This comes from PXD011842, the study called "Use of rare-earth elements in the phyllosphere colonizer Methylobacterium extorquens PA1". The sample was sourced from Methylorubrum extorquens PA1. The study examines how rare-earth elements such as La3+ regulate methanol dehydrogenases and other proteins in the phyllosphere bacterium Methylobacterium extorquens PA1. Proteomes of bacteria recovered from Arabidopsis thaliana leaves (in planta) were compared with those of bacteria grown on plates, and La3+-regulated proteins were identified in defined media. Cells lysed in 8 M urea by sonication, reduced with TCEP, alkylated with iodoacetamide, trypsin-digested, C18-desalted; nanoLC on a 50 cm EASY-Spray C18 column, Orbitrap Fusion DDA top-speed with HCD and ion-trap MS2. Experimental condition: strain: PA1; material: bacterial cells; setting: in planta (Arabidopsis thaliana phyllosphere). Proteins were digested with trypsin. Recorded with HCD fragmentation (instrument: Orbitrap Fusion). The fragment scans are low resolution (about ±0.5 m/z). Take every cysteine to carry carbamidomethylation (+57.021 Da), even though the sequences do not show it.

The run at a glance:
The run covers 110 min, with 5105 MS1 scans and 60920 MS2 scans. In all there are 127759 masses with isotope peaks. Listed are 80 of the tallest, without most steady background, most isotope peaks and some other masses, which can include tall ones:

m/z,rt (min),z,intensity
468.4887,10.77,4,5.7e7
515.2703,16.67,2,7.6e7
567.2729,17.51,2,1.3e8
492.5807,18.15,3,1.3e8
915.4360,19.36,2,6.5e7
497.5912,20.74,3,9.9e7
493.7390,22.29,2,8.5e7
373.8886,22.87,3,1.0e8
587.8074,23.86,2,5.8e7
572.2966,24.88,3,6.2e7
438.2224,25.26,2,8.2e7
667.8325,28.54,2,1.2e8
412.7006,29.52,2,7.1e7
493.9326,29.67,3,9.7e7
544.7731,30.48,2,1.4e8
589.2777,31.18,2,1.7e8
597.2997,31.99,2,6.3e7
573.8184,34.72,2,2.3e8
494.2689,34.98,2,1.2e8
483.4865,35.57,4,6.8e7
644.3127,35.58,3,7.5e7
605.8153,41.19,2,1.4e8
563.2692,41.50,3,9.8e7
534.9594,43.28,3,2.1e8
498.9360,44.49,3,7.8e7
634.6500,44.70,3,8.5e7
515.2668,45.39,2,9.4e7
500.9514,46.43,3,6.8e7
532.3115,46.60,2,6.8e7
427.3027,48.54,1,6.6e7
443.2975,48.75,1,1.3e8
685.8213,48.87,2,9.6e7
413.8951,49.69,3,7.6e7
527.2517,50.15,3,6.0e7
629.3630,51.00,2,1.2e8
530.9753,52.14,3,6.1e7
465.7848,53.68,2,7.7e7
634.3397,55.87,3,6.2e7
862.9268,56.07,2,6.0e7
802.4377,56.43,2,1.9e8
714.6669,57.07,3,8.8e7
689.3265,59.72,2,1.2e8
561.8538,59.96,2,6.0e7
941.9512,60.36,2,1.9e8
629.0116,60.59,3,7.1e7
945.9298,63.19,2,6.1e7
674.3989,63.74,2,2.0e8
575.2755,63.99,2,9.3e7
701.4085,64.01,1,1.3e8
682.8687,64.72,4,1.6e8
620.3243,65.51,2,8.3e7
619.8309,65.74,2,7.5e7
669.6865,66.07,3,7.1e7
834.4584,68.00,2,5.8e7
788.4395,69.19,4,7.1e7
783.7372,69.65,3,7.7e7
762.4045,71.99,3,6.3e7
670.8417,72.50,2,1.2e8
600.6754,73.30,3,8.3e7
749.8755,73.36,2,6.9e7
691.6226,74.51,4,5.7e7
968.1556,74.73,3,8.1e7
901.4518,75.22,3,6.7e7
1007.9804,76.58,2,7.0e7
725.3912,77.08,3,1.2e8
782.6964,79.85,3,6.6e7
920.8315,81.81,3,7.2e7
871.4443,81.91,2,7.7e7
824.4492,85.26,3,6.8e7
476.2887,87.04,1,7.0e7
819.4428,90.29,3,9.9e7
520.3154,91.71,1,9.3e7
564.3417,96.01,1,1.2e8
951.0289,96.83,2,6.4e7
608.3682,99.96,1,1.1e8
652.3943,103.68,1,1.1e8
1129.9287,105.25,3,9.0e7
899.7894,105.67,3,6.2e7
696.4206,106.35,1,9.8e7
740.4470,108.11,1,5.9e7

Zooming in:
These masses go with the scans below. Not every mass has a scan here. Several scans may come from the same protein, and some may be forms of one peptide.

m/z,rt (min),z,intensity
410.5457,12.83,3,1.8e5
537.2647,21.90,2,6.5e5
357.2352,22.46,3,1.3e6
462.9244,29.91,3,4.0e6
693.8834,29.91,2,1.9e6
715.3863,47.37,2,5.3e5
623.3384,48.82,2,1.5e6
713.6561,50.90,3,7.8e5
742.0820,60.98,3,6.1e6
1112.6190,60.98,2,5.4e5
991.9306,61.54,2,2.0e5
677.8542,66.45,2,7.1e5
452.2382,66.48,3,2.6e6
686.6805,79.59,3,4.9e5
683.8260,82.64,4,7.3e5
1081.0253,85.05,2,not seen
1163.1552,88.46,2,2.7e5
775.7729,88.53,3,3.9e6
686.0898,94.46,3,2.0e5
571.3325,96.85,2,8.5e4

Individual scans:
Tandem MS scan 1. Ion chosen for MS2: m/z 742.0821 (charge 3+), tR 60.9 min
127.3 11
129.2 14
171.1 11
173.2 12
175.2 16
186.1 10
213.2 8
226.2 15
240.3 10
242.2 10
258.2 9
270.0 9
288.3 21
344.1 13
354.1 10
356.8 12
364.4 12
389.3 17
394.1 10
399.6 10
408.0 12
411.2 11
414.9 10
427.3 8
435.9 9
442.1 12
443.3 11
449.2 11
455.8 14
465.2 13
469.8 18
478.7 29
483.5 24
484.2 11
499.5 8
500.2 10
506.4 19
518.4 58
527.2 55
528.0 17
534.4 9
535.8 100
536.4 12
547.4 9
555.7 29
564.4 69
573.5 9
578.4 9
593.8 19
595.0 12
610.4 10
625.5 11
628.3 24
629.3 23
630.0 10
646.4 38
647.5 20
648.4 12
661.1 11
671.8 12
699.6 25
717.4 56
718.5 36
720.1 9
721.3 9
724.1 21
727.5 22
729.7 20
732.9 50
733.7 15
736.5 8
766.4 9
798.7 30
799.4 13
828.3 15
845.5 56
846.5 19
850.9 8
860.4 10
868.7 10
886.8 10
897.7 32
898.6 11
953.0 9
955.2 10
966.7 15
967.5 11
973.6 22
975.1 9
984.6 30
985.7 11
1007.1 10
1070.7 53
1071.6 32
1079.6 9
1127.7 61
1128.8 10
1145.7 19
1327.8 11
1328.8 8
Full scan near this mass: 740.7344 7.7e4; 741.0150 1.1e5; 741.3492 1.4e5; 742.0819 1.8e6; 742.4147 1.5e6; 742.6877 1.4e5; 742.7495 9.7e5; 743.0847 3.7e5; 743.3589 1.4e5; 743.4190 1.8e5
Peptide call: GKVTEIVAVSIGPQQAQETLR
Estimated probability: 0.99
Assigned peaks: 535.8 y9 2+, 564.4 y10 2+, 1127.7 y10, 518.4 y4, 717.4 y6, 845.5 y7, 1070.7 y9, 646.4 y5, 897.7 b9, 1071.6 y9 isotope, 798.7 b8 or y15 2+, 984.6 b10, 973.6 y8, 727.5 b7, 288.3 y2, 647.5 y5 isotope, 846.5 y7 isotope, 389.3 y3, 175.2 y1, 364.4 b7 2+, 985.7 b10 isotope, 898.6 b9 isotope, 1327.8 y12, 610.4 b6-H2O, 186.1 b2, 1128.8 y10 isotope, 258.2 b5 2+, 1328.8 y12 isotope

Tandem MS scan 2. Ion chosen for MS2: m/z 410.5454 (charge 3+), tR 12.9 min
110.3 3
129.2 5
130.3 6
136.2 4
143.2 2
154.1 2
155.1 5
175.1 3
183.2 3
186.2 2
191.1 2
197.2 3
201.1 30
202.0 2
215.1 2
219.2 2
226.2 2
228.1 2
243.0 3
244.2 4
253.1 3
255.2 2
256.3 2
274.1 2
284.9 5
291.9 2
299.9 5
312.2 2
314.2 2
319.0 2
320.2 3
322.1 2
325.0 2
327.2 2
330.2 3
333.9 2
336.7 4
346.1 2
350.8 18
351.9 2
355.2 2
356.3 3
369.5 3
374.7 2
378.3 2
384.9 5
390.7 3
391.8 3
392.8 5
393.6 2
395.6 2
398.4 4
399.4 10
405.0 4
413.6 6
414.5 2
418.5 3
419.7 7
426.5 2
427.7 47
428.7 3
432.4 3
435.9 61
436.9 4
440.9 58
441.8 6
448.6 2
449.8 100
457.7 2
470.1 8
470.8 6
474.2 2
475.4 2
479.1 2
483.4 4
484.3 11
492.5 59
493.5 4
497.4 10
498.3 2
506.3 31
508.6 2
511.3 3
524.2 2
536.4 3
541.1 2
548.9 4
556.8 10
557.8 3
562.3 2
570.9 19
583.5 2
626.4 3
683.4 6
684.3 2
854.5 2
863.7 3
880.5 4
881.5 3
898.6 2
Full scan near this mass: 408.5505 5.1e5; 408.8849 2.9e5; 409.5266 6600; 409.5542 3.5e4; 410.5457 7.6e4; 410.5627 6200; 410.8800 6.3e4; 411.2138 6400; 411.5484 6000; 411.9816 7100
Peptide call: RRSEGGGPTIEA
Estimated probability: 0.95
Assigned peaks: 449.8 b9 2+, 440.9 b9-H2O 2+, 506.3 b10 2+, 201.1 y2-H2O or b3 2+, 570.9 b11 2+, 350.8 b7 2+, 399.4 b8 2+, 497.4 b10-H2O 2+, 898.6 b9, 219.2 y2

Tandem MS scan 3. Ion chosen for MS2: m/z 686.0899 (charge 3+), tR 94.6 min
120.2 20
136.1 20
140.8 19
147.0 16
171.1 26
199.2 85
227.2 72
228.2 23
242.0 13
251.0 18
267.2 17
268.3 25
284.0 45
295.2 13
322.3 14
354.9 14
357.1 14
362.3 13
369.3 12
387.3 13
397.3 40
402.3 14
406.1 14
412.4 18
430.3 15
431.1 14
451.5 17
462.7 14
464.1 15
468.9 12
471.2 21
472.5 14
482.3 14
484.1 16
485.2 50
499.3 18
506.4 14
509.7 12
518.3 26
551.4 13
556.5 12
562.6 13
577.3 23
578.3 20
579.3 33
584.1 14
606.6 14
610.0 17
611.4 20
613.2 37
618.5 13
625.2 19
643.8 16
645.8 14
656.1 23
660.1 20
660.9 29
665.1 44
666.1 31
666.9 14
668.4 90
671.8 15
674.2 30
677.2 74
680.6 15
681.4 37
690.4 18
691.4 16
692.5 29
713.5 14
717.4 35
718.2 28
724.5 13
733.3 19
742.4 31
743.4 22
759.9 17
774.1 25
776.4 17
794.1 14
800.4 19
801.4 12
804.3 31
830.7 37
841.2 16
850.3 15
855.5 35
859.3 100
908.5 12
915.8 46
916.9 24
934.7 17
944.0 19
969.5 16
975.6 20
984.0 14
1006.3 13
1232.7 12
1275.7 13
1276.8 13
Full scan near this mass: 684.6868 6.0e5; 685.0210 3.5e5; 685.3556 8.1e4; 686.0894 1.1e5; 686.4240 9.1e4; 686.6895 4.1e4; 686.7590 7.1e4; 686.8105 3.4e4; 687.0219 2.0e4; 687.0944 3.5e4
Peptide call: LLIGLLTGGHLLIEGAPGLAK
Estimated probability: 0.99
Assigned peaks: 859.3 y18 2+, 199.2 a2, 227.2 b2, 485.2 y5, 915.8 y19 2+, 397.3 b4, 830.7 y17 2+, 613.2 y7, 717.4 y15 2+, 855.5 y9, 742.4 y8, 774.1 y16 2+, 975.6 b10, 610.0 y12 2+, 147.0 y1, 322.3 b3-H2O, 1275.7 y13, 1276.8 y13 isotope, 724.5 b7, 556.5 y6

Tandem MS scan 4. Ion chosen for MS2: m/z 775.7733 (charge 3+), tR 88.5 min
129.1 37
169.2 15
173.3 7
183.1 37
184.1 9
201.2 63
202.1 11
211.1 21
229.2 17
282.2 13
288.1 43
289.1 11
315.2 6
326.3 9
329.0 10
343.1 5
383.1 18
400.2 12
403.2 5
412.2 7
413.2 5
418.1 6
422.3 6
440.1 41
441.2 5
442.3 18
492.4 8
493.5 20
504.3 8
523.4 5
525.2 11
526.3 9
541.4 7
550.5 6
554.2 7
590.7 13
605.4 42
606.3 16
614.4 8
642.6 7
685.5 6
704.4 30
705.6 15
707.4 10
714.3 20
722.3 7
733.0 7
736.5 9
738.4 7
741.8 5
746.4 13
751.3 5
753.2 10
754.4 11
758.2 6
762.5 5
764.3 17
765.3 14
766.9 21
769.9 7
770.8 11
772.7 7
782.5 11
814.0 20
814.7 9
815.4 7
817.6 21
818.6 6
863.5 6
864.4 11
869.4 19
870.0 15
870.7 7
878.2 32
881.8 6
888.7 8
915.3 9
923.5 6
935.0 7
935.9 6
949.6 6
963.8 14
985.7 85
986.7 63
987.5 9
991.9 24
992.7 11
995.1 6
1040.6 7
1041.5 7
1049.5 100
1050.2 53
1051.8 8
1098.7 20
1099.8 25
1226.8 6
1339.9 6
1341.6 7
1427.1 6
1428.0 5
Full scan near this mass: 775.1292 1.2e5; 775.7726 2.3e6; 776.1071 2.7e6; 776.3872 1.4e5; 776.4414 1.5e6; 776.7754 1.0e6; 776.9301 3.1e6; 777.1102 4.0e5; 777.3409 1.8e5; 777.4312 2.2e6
Peptide call: EVDGGLQTVSLKLPAIVTTDLR
Estimated probability: 0.99
Assigned peaks: 1049.5 y20 2+, 985.7 y9, 986.7 y9 isotope, 201.2 a2, 288.1 y2, 605.4 y5, 440.1 b5-H2O, 878.2 y16 2+, 704.4 y6, 991.9 y19 2+, 817.6 y7, 211.1 b2-H2O, 714.3 y13 2+, 493.5 y9 2+, 1098.7 y10 or y21 2+, 814.0 y15 2+, 383.1 b4-H2O, 229.2 b2, 606.3 y5 isotope, 705.6 y6 isotope, 782.5 b8-H2O, 326.3 b3-H2O, 504.3 y4, 888.7 y8, 870.7 y8-H2O, 1339.9 y12, 1226.8 y11, 1427.1 y13, 818.6 y7 isotope, 403.2 y3, 441.2 b5-H2O isotope, 1428.0 y13 isotope

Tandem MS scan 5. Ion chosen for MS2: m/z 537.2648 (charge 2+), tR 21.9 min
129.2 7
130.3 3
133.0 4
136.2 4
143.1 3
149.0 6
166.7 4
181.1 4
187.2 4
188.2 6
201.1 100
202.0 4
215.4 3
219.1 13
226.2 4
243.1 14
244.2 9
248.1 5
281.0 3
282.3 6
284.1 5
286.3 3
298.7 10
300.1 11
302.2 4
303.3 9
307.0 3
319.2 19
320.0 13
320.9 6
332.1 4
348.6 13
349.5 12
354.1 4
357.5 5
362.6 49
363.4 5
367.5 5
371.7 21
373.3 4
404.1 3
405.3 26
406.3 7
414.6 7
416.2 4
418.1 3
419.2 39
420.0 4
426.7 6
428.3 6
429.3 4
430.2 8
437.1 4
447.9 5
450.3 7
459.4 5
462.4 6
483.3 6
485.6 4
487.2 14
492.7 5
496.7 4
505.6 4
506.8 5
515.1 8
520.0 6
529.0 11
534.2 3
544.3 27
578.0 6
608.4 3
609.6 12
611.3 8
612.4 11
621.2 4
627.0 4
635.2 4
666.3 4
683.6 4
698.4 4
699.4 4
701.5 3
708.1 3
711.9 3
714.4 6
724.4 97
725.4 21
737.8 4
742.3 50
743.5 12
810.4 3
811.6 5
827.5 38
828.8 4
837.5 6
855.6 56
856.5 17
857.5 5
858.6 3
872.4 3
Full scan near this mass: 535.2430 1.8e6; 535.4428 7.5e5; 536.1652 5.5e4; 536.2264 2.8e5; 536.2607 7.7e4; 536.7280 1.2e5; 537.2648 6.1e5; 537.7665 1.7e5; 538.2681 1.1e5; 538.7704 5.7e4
Against scan 2, the neutral mass is about 156.10 Da lighter. The peaks in common include scan 2's y2. Shifted by that mass, divided by the ion's charge: that scan's b9 to 742.3 (b8 here), b9 2+ to 371.7 (b8 2+ here).
Peptide call: RSEGGGPTIEA
Estimated probability: 0.99
Assigned peaks: 724.4 b8-H2O, 855.6 b9, 742.3 b8, 544.3 b6, 371.7 b8 2+, 856.5 b9 isotope, 487.2 b5, 219.1 y2, 743.5 b8 isotope, 430.2 b4, 129.2 a1, 837.5 b9-H2O, 373.3 b3, 226.2 b2-H2O, 332.1 y3

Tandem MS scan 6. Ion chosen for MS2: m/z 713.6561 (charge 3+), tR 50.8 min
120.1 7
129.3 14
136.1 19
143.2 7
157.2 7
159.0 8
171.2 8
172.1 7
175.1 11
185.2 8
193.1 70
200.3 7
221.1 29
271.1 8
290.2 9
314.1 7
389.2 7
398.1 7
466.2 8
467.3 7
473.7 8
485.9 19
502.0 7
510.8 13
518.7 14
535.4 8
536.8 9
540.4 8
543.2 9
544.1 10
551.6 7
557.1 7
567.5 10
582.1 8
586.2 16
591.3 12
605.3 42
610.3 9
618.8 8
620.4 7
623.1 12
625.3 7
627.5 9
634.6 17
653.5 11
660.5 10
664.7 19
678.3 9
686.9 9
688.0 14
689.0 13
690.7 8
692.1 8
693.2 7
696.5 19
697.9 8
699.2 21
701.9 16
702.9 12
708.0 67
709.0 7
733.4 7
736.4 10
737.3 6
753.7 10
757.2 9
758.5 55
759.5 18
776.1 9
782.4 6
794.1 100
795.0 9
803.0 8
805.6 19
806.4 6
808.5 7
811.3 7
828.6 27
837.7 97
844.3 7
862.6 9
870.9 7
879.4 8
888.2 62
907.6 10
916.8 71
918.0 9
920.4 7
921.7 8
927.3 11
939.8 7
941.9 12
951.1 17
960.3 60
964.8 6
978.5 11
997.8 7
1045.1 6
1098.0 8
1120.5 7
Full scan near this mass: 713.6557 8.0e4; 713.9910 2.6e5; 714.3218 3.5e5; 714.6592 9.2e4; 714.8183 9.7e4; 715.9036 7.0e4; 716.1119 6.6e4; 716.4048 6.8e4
Peptide call: GYSGTSATSGNWAFEEYRR
Estimated probability: 0.99
Assigned peaks: 794.1 y13 2+, 837.7 y14 2+, 916.8 y16 2+, 193.1 a2, 888.2 y15 2+, 960.3 y17 2+, 758.5 y12 2+, 605.3 y4-H2O or y16-H2O 3+, 221.1 b2, 664.7 y10 2+, 136.1 immonium Y, 485.9 y7 2+, 175.1 y1, 290.2 b3-H2O, 159.0 immonium W, 466.2 b5, 120.1 immonium F

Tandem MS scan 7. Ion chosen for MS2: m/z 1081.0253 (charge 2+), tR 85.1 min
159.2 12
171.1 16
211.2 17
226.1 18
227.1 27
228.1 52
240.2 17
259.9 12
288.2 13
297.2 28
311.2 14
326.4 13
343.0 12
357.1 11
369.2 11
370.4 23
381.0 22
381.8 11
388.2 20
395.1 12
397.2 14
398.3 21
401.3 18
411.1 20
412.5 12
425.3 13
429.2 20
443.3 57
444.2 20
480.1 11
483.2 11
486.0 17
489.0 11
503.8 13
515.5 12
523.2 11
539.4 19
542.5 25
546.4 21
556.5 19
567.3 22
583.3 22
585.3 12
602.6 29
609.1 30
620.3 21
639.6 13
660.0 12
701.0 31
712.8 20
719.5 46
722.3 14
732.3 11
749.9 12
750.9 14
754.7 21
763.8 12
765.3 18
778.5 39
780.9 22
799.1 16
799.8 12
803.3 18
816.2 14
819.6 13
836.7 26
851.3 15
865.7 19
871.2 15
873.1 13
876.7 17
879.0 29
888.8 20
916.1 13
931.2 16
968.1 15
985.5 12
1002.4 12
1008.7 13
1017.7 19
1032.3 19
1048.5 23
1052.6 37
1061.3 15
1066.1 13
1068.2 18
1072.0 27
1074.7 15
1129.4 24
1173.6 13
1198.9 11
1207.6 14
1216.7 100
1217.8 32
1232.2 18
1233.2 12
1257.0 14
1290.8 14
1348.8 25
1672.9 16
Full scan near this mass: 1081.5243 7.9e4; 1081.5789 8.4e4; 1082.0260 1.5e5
Peptide call: VQCTPDLMPADLTGTTVWR
Estimated probability: 0.90
Assigned peaks: 1216.7 y11, 443.3 y3-NH3, 228.1 b2, 719.5 y6, 1217.8 y11 isotope, 701.0 b6, 609.1 y11 2+, 1072.0 p-H2O 2+, 1048.5 y9, 388.2 b3, 444.2 y3-NH3 isotope, 211.2 b2-NH3, 1672.9 y15, 159.2 immonium W, 489.0 b4

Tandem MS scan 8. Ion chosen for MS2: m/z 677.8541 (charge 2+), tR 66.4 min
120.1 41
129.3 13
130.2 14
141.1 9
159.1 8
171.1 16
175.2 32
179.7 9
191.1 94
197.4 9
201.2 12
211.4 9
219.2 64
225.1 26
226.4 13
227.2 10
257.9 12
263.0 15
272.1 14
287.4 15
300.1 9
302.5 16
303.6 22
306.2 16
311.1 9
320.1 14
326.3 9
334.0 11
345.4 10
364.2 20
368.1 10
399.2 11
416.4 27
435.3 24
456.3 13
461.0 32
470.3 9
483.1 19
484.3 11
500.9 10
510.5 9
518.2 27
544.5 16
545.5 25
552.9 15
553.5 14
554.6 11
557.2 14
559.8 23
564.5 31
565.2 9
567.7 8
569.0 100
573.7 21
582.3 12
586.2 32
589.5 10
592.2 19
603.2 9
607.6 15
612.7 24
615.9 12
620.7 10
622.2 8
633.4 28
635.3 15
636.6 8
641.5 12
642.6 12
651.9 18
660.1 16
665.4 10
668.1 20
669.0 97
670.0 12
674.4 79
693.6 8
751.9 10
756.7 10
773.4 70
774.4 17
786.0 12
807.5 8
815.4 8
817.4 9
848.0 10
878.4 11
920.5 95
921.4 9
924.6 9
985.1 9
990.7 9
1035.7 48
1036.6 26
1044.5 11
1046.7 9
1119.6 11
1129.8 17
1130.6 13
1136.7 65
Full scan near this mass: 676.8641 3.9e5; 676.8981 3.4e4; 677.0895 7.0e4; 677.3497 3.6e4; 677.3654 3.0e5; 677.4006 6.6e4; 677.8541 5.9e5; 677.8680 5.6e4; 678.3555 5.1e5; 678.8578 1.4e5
Peptide call: AFTDFVEELKR
Estimated probability: 0.99
Assigned peaks: 569.0 y9 2+, 669.0 p-H2O 2+, 920.5 y7, 191.1 a2, 674.4 y5, 773.4 y6, 1136.7 y9, 219.2 b2, 1035.7 y8, 120.1 immonium F, 461.0 y7 2+, 175.2 y1, 416.4 y3, 1036.6 y8 isotope, 545.5 y4, 435.3 b4, 774.4 y6 isotope, 201.2 b2-H2O, 582.3 b5, 921.4 y7 isotope

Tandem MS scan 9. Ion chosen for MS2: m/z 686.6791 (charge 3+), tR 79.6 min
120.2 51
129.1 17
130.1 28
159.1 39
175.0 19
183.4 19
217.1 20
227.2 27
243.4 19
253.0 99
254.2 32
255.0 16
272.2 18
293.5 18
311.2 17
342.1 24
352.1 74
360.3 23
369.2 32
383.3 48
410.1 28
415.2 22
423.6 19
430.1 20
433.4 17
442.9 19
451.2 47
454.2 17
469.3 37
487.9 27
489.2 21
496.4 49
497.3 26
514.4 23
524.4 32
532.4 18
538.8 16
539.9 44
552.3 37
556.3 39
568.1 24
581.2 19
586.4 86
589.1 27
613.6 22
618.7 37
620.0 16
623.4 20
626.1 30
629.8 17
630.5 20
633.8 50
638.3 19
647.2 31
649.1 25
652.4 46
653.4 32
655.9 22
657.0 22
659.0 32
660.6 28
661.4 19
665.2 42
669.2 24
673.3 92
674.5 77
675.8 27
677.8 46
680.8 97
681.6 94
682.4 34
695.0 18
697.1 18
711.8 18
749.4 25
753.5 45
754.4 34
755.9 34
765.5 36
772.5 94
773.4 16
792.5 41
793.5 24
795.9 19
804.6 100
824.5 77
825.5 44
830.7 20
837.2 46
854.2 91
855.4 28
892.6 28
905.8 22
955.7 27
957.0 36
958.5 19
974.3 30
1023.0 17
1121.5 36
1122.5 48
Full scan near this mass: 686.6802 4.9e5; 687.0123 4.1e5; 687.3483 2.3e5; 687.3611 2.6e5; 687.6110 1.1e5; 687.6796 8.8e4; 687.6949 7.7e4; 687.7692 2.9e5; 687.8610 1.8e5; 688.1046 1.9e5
Peptide call: DHVVPEDISELAADALAHR
Estimated probability: 0.99
Assigned peaks: 804.6 y15 2+, 680.8 p-H2O 3+, 854.2 y16 2+, 824.5 y8, 633.8 y12 2+, 496.4 y4, 383.3 y3, 451.2 b4, 753.5 y7, 825.5 y8 isotope, 792.5 b7, 469.3 y9 2+, 1121.5 b10, 682.4 y6, 755.9 y14 2+, 487.9 b9-H2O 2+, 793.5 b7 isotope

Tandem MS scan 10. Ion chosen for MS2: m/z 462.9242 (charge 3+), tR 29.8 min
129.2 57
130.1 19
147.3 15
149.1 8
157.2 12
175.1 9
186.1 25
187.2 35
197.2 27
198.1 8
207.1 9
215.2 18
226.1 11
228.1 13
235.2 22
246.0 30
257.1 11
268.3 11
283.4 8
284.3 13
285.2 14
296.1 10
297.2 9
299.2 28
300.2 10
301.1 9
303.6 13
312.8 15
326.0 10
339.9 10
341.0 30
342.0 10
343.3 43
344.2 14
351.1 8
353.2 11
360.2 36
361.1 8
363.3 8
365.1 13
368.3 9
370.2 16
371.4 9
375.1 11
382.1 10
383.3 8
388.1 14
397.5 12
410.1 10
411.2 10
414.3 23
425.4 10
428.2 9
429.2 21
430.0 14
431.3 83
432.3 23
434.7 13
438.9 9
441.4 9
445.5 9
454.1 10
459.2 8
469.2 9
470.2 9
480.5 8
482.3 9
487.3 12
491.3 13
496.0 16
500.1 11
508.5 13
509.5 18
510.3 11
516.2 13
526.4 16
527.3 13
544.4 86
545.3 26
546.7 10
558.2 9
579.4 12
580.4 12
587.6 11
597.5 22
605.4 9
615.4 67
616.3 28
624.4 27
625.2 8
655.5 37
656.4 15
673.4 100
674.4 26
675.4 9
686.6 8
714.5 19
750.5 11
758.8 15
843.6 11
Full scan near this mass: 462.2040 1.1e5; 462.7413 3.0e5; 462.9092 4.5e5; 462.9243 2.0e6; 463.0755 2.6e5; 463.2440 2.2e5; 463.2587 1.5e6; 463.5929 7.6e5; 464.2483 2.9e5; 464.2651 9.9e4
Peptide call: VKADGSGVELANVK
Estimated probability: 0.99
Assigned peaks: 673.4 y6, 544.4 y5, 431.3 y4, 615.4 b7, 129.2 y1-H2O, 360.2 y3, 616.3 b7 isotope, 299.2 b3, 545.3 y5 isotope, 674.4 y6 isotope, 432.3 y4 isotope, 414.3 b4, 714.5 b8, 526.4 y5-H2O, 228.1 b2 or y2-H2O, 487.3 y10 2+, 558.2 b6, 361.1 y3 isotope

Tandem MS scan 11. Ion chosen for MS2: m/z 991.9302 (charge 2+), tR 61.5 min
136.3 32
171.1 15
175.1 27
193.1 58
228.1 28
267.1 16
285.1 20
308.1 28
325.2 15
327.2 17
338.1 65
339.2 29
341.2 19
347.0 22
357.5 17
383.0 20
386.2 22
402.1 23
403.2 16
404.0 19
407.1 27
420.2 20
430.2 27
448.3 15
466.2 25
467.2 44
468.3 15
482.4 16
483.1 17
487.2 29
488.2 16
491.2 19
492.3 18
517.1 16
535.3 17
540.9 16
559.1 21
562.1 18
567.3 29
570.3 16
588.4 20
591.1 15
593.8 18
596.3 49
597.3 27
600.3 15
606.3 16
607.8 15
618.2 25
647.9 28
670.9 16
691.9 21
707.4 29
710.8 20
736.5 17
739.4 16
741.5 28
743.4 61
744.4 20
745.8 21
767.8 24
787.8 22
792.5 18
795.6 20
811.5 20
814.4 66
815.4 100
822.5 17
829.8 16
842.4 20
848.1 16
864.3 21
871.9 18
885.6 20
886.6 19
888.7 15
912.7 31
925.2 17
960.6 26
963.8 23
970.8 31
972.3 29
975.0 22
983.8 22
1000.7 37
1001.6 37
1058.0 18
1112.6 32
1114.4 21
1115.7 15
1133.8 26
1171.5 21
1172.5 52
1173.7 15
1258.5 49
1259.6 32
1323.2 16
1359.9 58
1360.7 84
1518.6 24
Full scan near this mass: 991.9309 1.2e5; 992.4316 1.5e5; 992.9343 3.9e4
Peptide call: GYSGTSATSGNWAFEEYR
Estimated probability: 0.99
Assigned peaks: 814.4 y6, 338.1 y2, 743.4 y5, 193.1 a2, 596.3 y4, 1258.5 y10, 467.2 y3, 1000.7 y7, 136.3 immonium Y, 1259.6 y10 isotope, 707.4 b8-H2O, 308.1 b3, 175.1 y1, 466.2 b5, 1171.5 y9, 1114.4 y8, 744.4 y5 isotope, 535.3 b6-H2O, 606.3 b7-H2O, 468.3 y3 isotope

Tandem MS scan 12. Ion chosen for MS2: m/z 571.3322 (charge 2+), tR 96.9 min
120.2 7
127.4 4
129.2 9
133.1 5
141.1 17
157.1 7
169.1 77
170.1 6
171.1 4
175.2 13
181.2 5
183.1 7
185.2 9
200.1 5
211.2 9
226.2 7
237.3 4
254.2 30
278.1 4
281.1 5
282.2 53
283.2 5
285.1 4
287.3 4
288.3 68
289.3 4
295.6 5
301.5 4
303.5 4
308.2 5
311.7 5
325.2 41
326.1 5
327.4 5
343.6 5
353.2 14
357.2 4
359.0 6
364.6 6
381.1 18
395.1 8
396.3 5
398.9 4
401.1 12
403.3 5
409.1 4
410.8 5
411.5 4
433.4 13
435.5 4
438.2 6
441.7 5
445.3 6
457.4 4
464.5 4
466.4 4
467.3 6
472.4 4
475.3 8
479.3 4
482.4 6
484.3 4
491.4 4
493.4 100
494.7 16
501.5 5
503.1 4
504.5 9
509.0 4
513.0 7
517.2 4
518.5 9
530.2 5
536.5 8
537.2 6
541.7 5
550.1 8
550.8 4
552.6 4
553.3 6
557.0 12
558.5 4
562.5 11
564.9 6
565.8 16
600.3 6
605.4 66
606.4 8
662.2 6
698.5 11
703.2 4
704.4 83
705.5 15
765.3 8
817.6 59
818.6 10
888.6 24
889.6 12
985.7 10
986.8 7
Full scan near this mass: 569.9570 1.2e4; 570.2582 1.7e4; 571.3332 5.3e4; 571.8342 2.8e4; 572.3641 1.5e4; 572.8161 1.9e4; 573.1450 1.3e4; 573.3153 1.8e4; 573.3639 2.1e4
Compared with scan 4, this peptide measures about 1183.65 Da lighter. Shared peaks include scan 4's y3, y4, y5, y6, y7, y8, y9 and y9 2+.
Peptide call: [+43.0058]-LPAIVTTDLR
Estimated probability: 0.85
Assigned peaks: 493.4 y9 2+, 704.4 y6, 288.3 y2, 605.4 y5, 817.6 y7, 325.2 b3, 254.2 b2, 888.6 y8, 705.5 y6 isotope, 175.2 y1, 889.6 y8 isotope, 562.5 p-H2O 2+, 985.7 y9, 818.6 y7 isotope, 129.2 a1, 504.5 y4, 606.4 y5 isotope, 226.2 a2, 986.8 y9 isotope, 403.3 y3

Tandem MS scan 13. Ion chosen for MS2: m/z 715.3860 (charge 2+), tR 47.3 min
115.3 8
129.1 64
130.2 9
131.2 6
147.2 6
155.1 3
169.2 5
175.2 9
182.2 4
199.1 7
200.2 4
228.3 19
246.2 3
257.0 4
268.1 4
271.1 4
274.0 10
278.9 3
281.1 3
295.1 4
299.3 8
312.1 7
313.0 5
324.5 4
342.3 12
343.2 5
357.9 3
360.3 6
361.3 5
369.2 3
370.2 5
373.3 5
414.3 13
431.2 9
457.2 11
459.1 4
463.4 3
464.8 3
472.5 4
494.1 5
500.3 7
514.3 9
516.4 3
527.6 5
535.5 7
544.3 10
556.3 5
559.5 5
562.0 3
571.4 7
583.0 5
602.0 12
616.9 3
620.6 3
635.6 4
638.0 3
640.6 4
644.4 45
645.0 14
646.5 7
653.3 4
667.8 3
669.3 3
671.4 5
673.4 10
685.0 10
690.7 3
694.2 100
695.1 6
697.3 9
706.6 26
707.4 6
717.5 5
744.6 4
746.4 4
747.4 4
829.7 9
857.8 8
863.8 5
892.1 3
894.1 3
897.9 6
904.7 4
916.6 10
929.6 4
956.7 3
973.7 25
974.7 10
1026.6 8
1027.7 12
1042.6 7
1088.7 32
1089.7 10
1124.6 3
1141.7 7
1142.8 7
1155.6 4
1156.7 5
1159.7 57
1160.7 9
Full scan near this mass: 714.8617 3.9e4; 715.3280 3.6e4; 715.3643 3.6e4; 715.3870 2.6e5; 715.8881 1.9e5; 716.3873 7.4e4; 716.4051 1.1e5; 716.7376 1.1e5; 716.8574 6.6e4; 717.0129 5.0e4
Relative to scan 10, this peptide measures about 43.01 Da heavier. The peaks in common include scan 10's y3, y4, y5 and y6. Shifted by that mass: that scan's b3 to 342.3, b4 to 457.2.
Peptide call: [+43.0058]-VKADGSGVELANVK
Estimated probability: 0.90
Assigned peaks: 129.1 y1-H2O, 1159.7 y12, 644.4 y13 2+, 1088.7 y11, 706.6 p-H2O 2+, 973.7 y10, 228.3 y2-H2O, 414.3 y4-NH3, 342.3 b3, 457.2 b4, 1089.7 y11 isotope, 916.6 y9, 544.3 y5, 673.4 y6, 974.7 y10 isotope, 514.3 b5, 829.7 y8, 431.2 y4, 1160.7 y12 isotope, 1141.7 y12-H2O, 147.2 y1, 360.3 y3, 271.1 b2, 246.2 y2, 956.7 y10-NH3

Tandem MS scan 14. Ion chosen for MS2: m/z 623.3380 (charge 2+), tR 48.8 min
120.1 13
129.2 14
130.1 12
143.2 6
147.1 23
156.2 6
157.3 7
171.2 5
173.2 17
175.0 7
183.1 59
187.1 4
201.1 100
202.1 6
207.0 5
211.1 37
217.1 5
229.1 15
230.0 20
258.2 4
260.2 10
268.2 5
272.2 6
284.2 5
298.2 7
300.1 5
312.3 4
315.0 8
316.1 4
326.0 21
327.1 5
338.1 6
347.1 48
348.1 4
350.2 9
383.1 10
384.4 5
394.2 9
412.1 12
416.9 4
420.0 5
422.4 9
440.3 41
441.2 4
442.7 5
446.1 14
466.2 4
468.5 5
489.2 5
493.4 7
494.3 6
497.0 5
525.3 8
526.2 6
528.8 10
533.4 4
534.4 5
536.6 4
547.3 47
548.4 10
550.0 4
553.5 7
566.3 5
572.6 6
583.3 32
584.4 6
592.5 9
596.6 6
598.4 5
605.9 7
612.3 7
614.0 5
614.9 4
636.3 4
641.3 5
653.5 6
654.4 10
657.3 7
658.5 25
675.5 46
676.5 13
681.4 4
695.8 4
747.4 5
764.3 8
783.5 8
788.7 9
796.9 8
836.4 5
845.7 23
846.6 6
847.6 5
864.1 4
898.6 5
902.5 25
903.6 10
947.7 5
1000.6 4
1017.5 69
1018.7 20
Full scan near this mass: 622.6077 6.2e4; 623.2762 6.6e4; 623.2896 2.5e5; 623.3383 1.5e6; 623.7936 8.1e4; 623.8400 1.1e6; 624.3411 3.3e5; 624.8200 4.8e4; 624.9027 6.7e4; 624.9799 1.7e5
Compared with scan 4, this peptide measures about 1079.64 Da lighter. Recurring here: scan 4's b2. Shifted by that mass: scan 4's y11 to 147.1 (y1 here), y12 to 260.2 (y2 here), y13 to 347.1 (y3 here).
Peptide call: EVDGGLQTVSLK
Estimated probability: 0.99
Assigned peaks: 201.1 a2, 1017.5 y10, 347.1 y3, 547.3 y5, 675.5 y6, 211.1 b2-H2O, 902.5 y9, 147.1 y1, 326.0 b3-H2O, 1018.7 y10 isotope, 229.1 b2, 676.5 y6 isotope, 548.4 y5 isotope, 260.2 y2, 903.6 y9 isotope, 383.1 b4-H2O, 657.3 y6-H2O, 681.4 b7-H2O, 1000.6 y10-NH3

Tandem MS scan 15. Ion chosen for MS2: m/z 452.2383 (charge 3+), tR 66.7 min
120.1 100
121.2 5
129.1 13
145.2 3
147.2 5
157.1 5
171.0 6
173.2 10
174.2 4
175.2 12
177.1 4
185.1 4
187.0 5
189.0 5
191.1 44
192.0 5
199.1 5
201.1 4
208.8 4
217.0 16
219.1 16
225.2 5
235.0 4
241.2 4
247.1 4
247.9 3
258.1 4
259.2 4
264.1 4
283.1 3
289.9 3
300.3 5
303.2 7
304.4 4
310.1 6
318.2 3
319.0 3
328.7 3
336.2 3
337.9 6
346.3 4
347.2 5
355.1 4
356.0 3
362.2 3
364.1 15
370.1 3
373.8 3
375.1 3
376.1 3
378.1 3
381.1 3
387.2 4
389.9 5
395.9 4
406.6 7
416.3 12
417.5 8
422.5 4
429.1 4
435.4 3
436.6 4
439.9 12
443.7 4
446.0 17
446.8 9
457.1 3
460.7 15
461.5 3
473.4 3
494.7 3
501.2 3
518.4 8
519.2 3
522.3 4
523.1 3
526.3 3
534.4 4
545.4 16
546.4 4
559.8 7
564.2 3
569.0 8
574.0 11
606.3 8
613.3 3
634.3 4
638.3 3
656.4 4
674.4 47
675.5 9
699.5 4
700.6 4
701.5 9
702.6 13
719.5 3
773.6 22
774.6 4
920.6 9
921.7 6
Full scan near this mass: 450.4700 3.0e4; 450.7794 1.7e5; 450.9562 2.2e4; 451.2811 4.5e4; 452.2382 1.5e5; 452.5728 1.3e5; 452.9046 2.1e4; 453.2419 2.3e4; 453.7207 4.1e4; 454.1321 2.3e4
Same neutral mass as scan 8, at another charge and at about the same time. The peaks in common include that scan's y1, y3, y4, y5, y6, y7, y7 2+ and y9 2+.
Peptide call: AFTDFVEELKR
Estimated probability: 0.99
Assigned peaks: 120.1 immonium F, 674.4 y5, 191.1 a2, 773.6 y6, 545.4 y4, 219.1 b2, 460.7 y7 2+, 175.2 y1, 416.3 y3, 675.5 y5 isotope, 920.6 y7, 569.0 y9 2+, 518.4 y8 2+, 921.7 y7 isotope, 546.4 y4 isotope, 201.1 b2-H2O, 774.6 y6 isotope

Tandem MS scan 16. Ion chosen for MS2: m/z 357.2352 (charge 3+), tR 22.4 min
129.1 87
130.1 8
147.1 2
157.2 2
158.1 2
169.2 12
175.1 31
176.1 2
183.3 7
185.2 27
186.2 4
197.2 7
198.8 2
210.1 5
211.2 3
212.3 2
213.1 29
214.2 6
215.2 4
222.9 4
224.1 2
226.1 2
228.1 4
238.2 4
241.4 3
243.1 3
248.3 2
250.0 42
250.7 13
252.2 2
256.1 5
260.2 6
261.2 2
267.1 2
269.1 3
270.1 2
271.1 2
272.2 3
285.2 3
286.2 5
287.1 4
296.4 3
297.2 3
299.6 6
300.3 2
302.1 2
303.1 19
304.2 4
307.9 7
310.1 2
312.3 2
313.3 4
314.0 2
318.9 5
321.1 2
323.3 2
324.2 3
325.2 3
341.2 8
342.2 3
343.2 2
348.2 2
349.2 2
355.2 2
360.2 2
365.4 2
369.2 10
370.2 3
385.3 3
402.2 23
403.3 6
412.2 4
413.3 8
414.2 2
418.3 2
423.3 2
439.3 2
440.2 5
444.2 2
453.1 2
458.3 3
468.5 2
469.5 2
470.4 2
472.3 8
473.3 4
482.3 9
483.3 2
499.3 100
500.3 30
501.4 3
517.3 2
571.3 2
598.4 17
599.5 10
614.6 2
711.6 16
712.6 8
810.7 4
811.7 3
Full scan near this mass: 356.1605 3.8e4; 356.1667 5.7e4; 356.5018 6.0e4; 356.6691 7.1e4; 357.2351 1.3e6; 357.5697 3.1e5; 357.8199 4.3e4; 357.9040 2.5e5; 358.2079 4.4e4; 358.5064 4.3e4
Peptide call: MKVLVPVKR
Estimated probability: 0.99
Assigned peaks: 499.3 y4, 250.0 y4 2+, 175.1 y1, 500.3 y4 isotope, 402.2 y3, 303.1 y2, 598.4 y5, 711.6 y6, 482.3 y4-NH3, 472.3 b4, 341.2 b3-H2O, 712.6 y6 isotope, 403.3 y3 isotope, 260.2 b2, 243.1 b2-NH3, 571.3 b5, 483.3 y4-NH3 isotope

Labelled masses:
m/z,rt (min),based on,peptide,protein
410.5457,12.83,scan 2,RRSEGGGPTIEA,DUF2852 domain-containing protein (A0A2N9AQQ3)
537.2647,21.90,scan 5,RSEGGGPTIEA,DUF2852 domain-containing protein (A0A2N9AQQ3)
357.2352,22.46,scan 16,MKVLVPVKR,etfB
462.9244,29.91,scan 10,VKADGSGVELANVK,etfB
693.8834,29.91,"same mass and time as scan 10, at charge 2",VKADGSGVELANVK,etfB
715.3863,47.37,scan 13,[+43.0058]-VKADGSGVELANVK,etfB
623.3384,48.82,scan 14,EVDGGLQTVSLK,etfB
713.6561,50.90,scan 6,GYSGTSATSGNWAFEEYRR,DUF2852 domain-containing protein (A0A2N9AQQ3)
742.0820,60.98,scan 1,GKVTEIVAVSIGPQQAQETLR,etfB
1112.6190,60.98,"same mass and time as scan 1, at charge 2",GKVTEIVAVSIGPQQAQETLR,etfB
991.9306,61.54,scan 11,GYSGTSATSGNWAFEEYR,DUF2852 domain-containing protein (A0A2N9AQQ3)
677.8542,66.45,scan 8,AFTDFVEELKR,DUF2852 domain-containing protein (A0A2N9AQQ3)
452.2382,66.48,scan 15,AFTDFVEELKR,DUF2852 domain-containing protein (A0A2N9AQQ3)
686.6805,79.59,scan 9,DHVVPEDISELAADALAHR,AAA family ATPase (A0A1S1P0Q3)
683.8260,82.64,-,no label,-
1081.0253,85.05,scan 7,VQCTPDLMPADLTGTTVWR,AAA family ATPase (A0A1S1P0Q3)
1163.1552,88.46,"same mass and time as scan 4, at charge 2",EVDGGLQTVSLKLPAIVTTDLR,etfB
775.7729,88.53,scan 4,EVDGGLQTVSLKLPAIVTTDLR,etfB
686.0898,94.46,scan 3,LLIGLLTGGHLLIEGAPGLAK,AAA family ATPase (A0A1S1P0Q3)
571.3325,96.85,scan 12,[+43.0058]-LPAIVTTDLR,etfB

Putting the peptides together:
- Scans 1, 4, 10, 12, 13, 14 and 16: 6 peptides of Electron transfer flavoprotein subunit beta (etfB, A0A2N9AUN4, Methylorubrum extorquens). These scans cover residues 1-9, 19-32, 53-73 and 158-179 of its 249 residues.
- Scans 2, 5, 6, 8, 11 and 15: 5 peptides of DUF2852 domain-containing protein (TK0001_3089, A0A2N9AQQ3, Methylorubrum extorquens). These scans cover residues 118-136, 155-165 and 179-190 of its 190 residues.
- Scans 3, 7 and 9: 3 peptides of AAA family ATPase (BK022_25180, A0A1S1P0Q3, Methylorubrum extorquens). These scans cover residues 40-60, 78-96 and 284-302 of its 330 residues.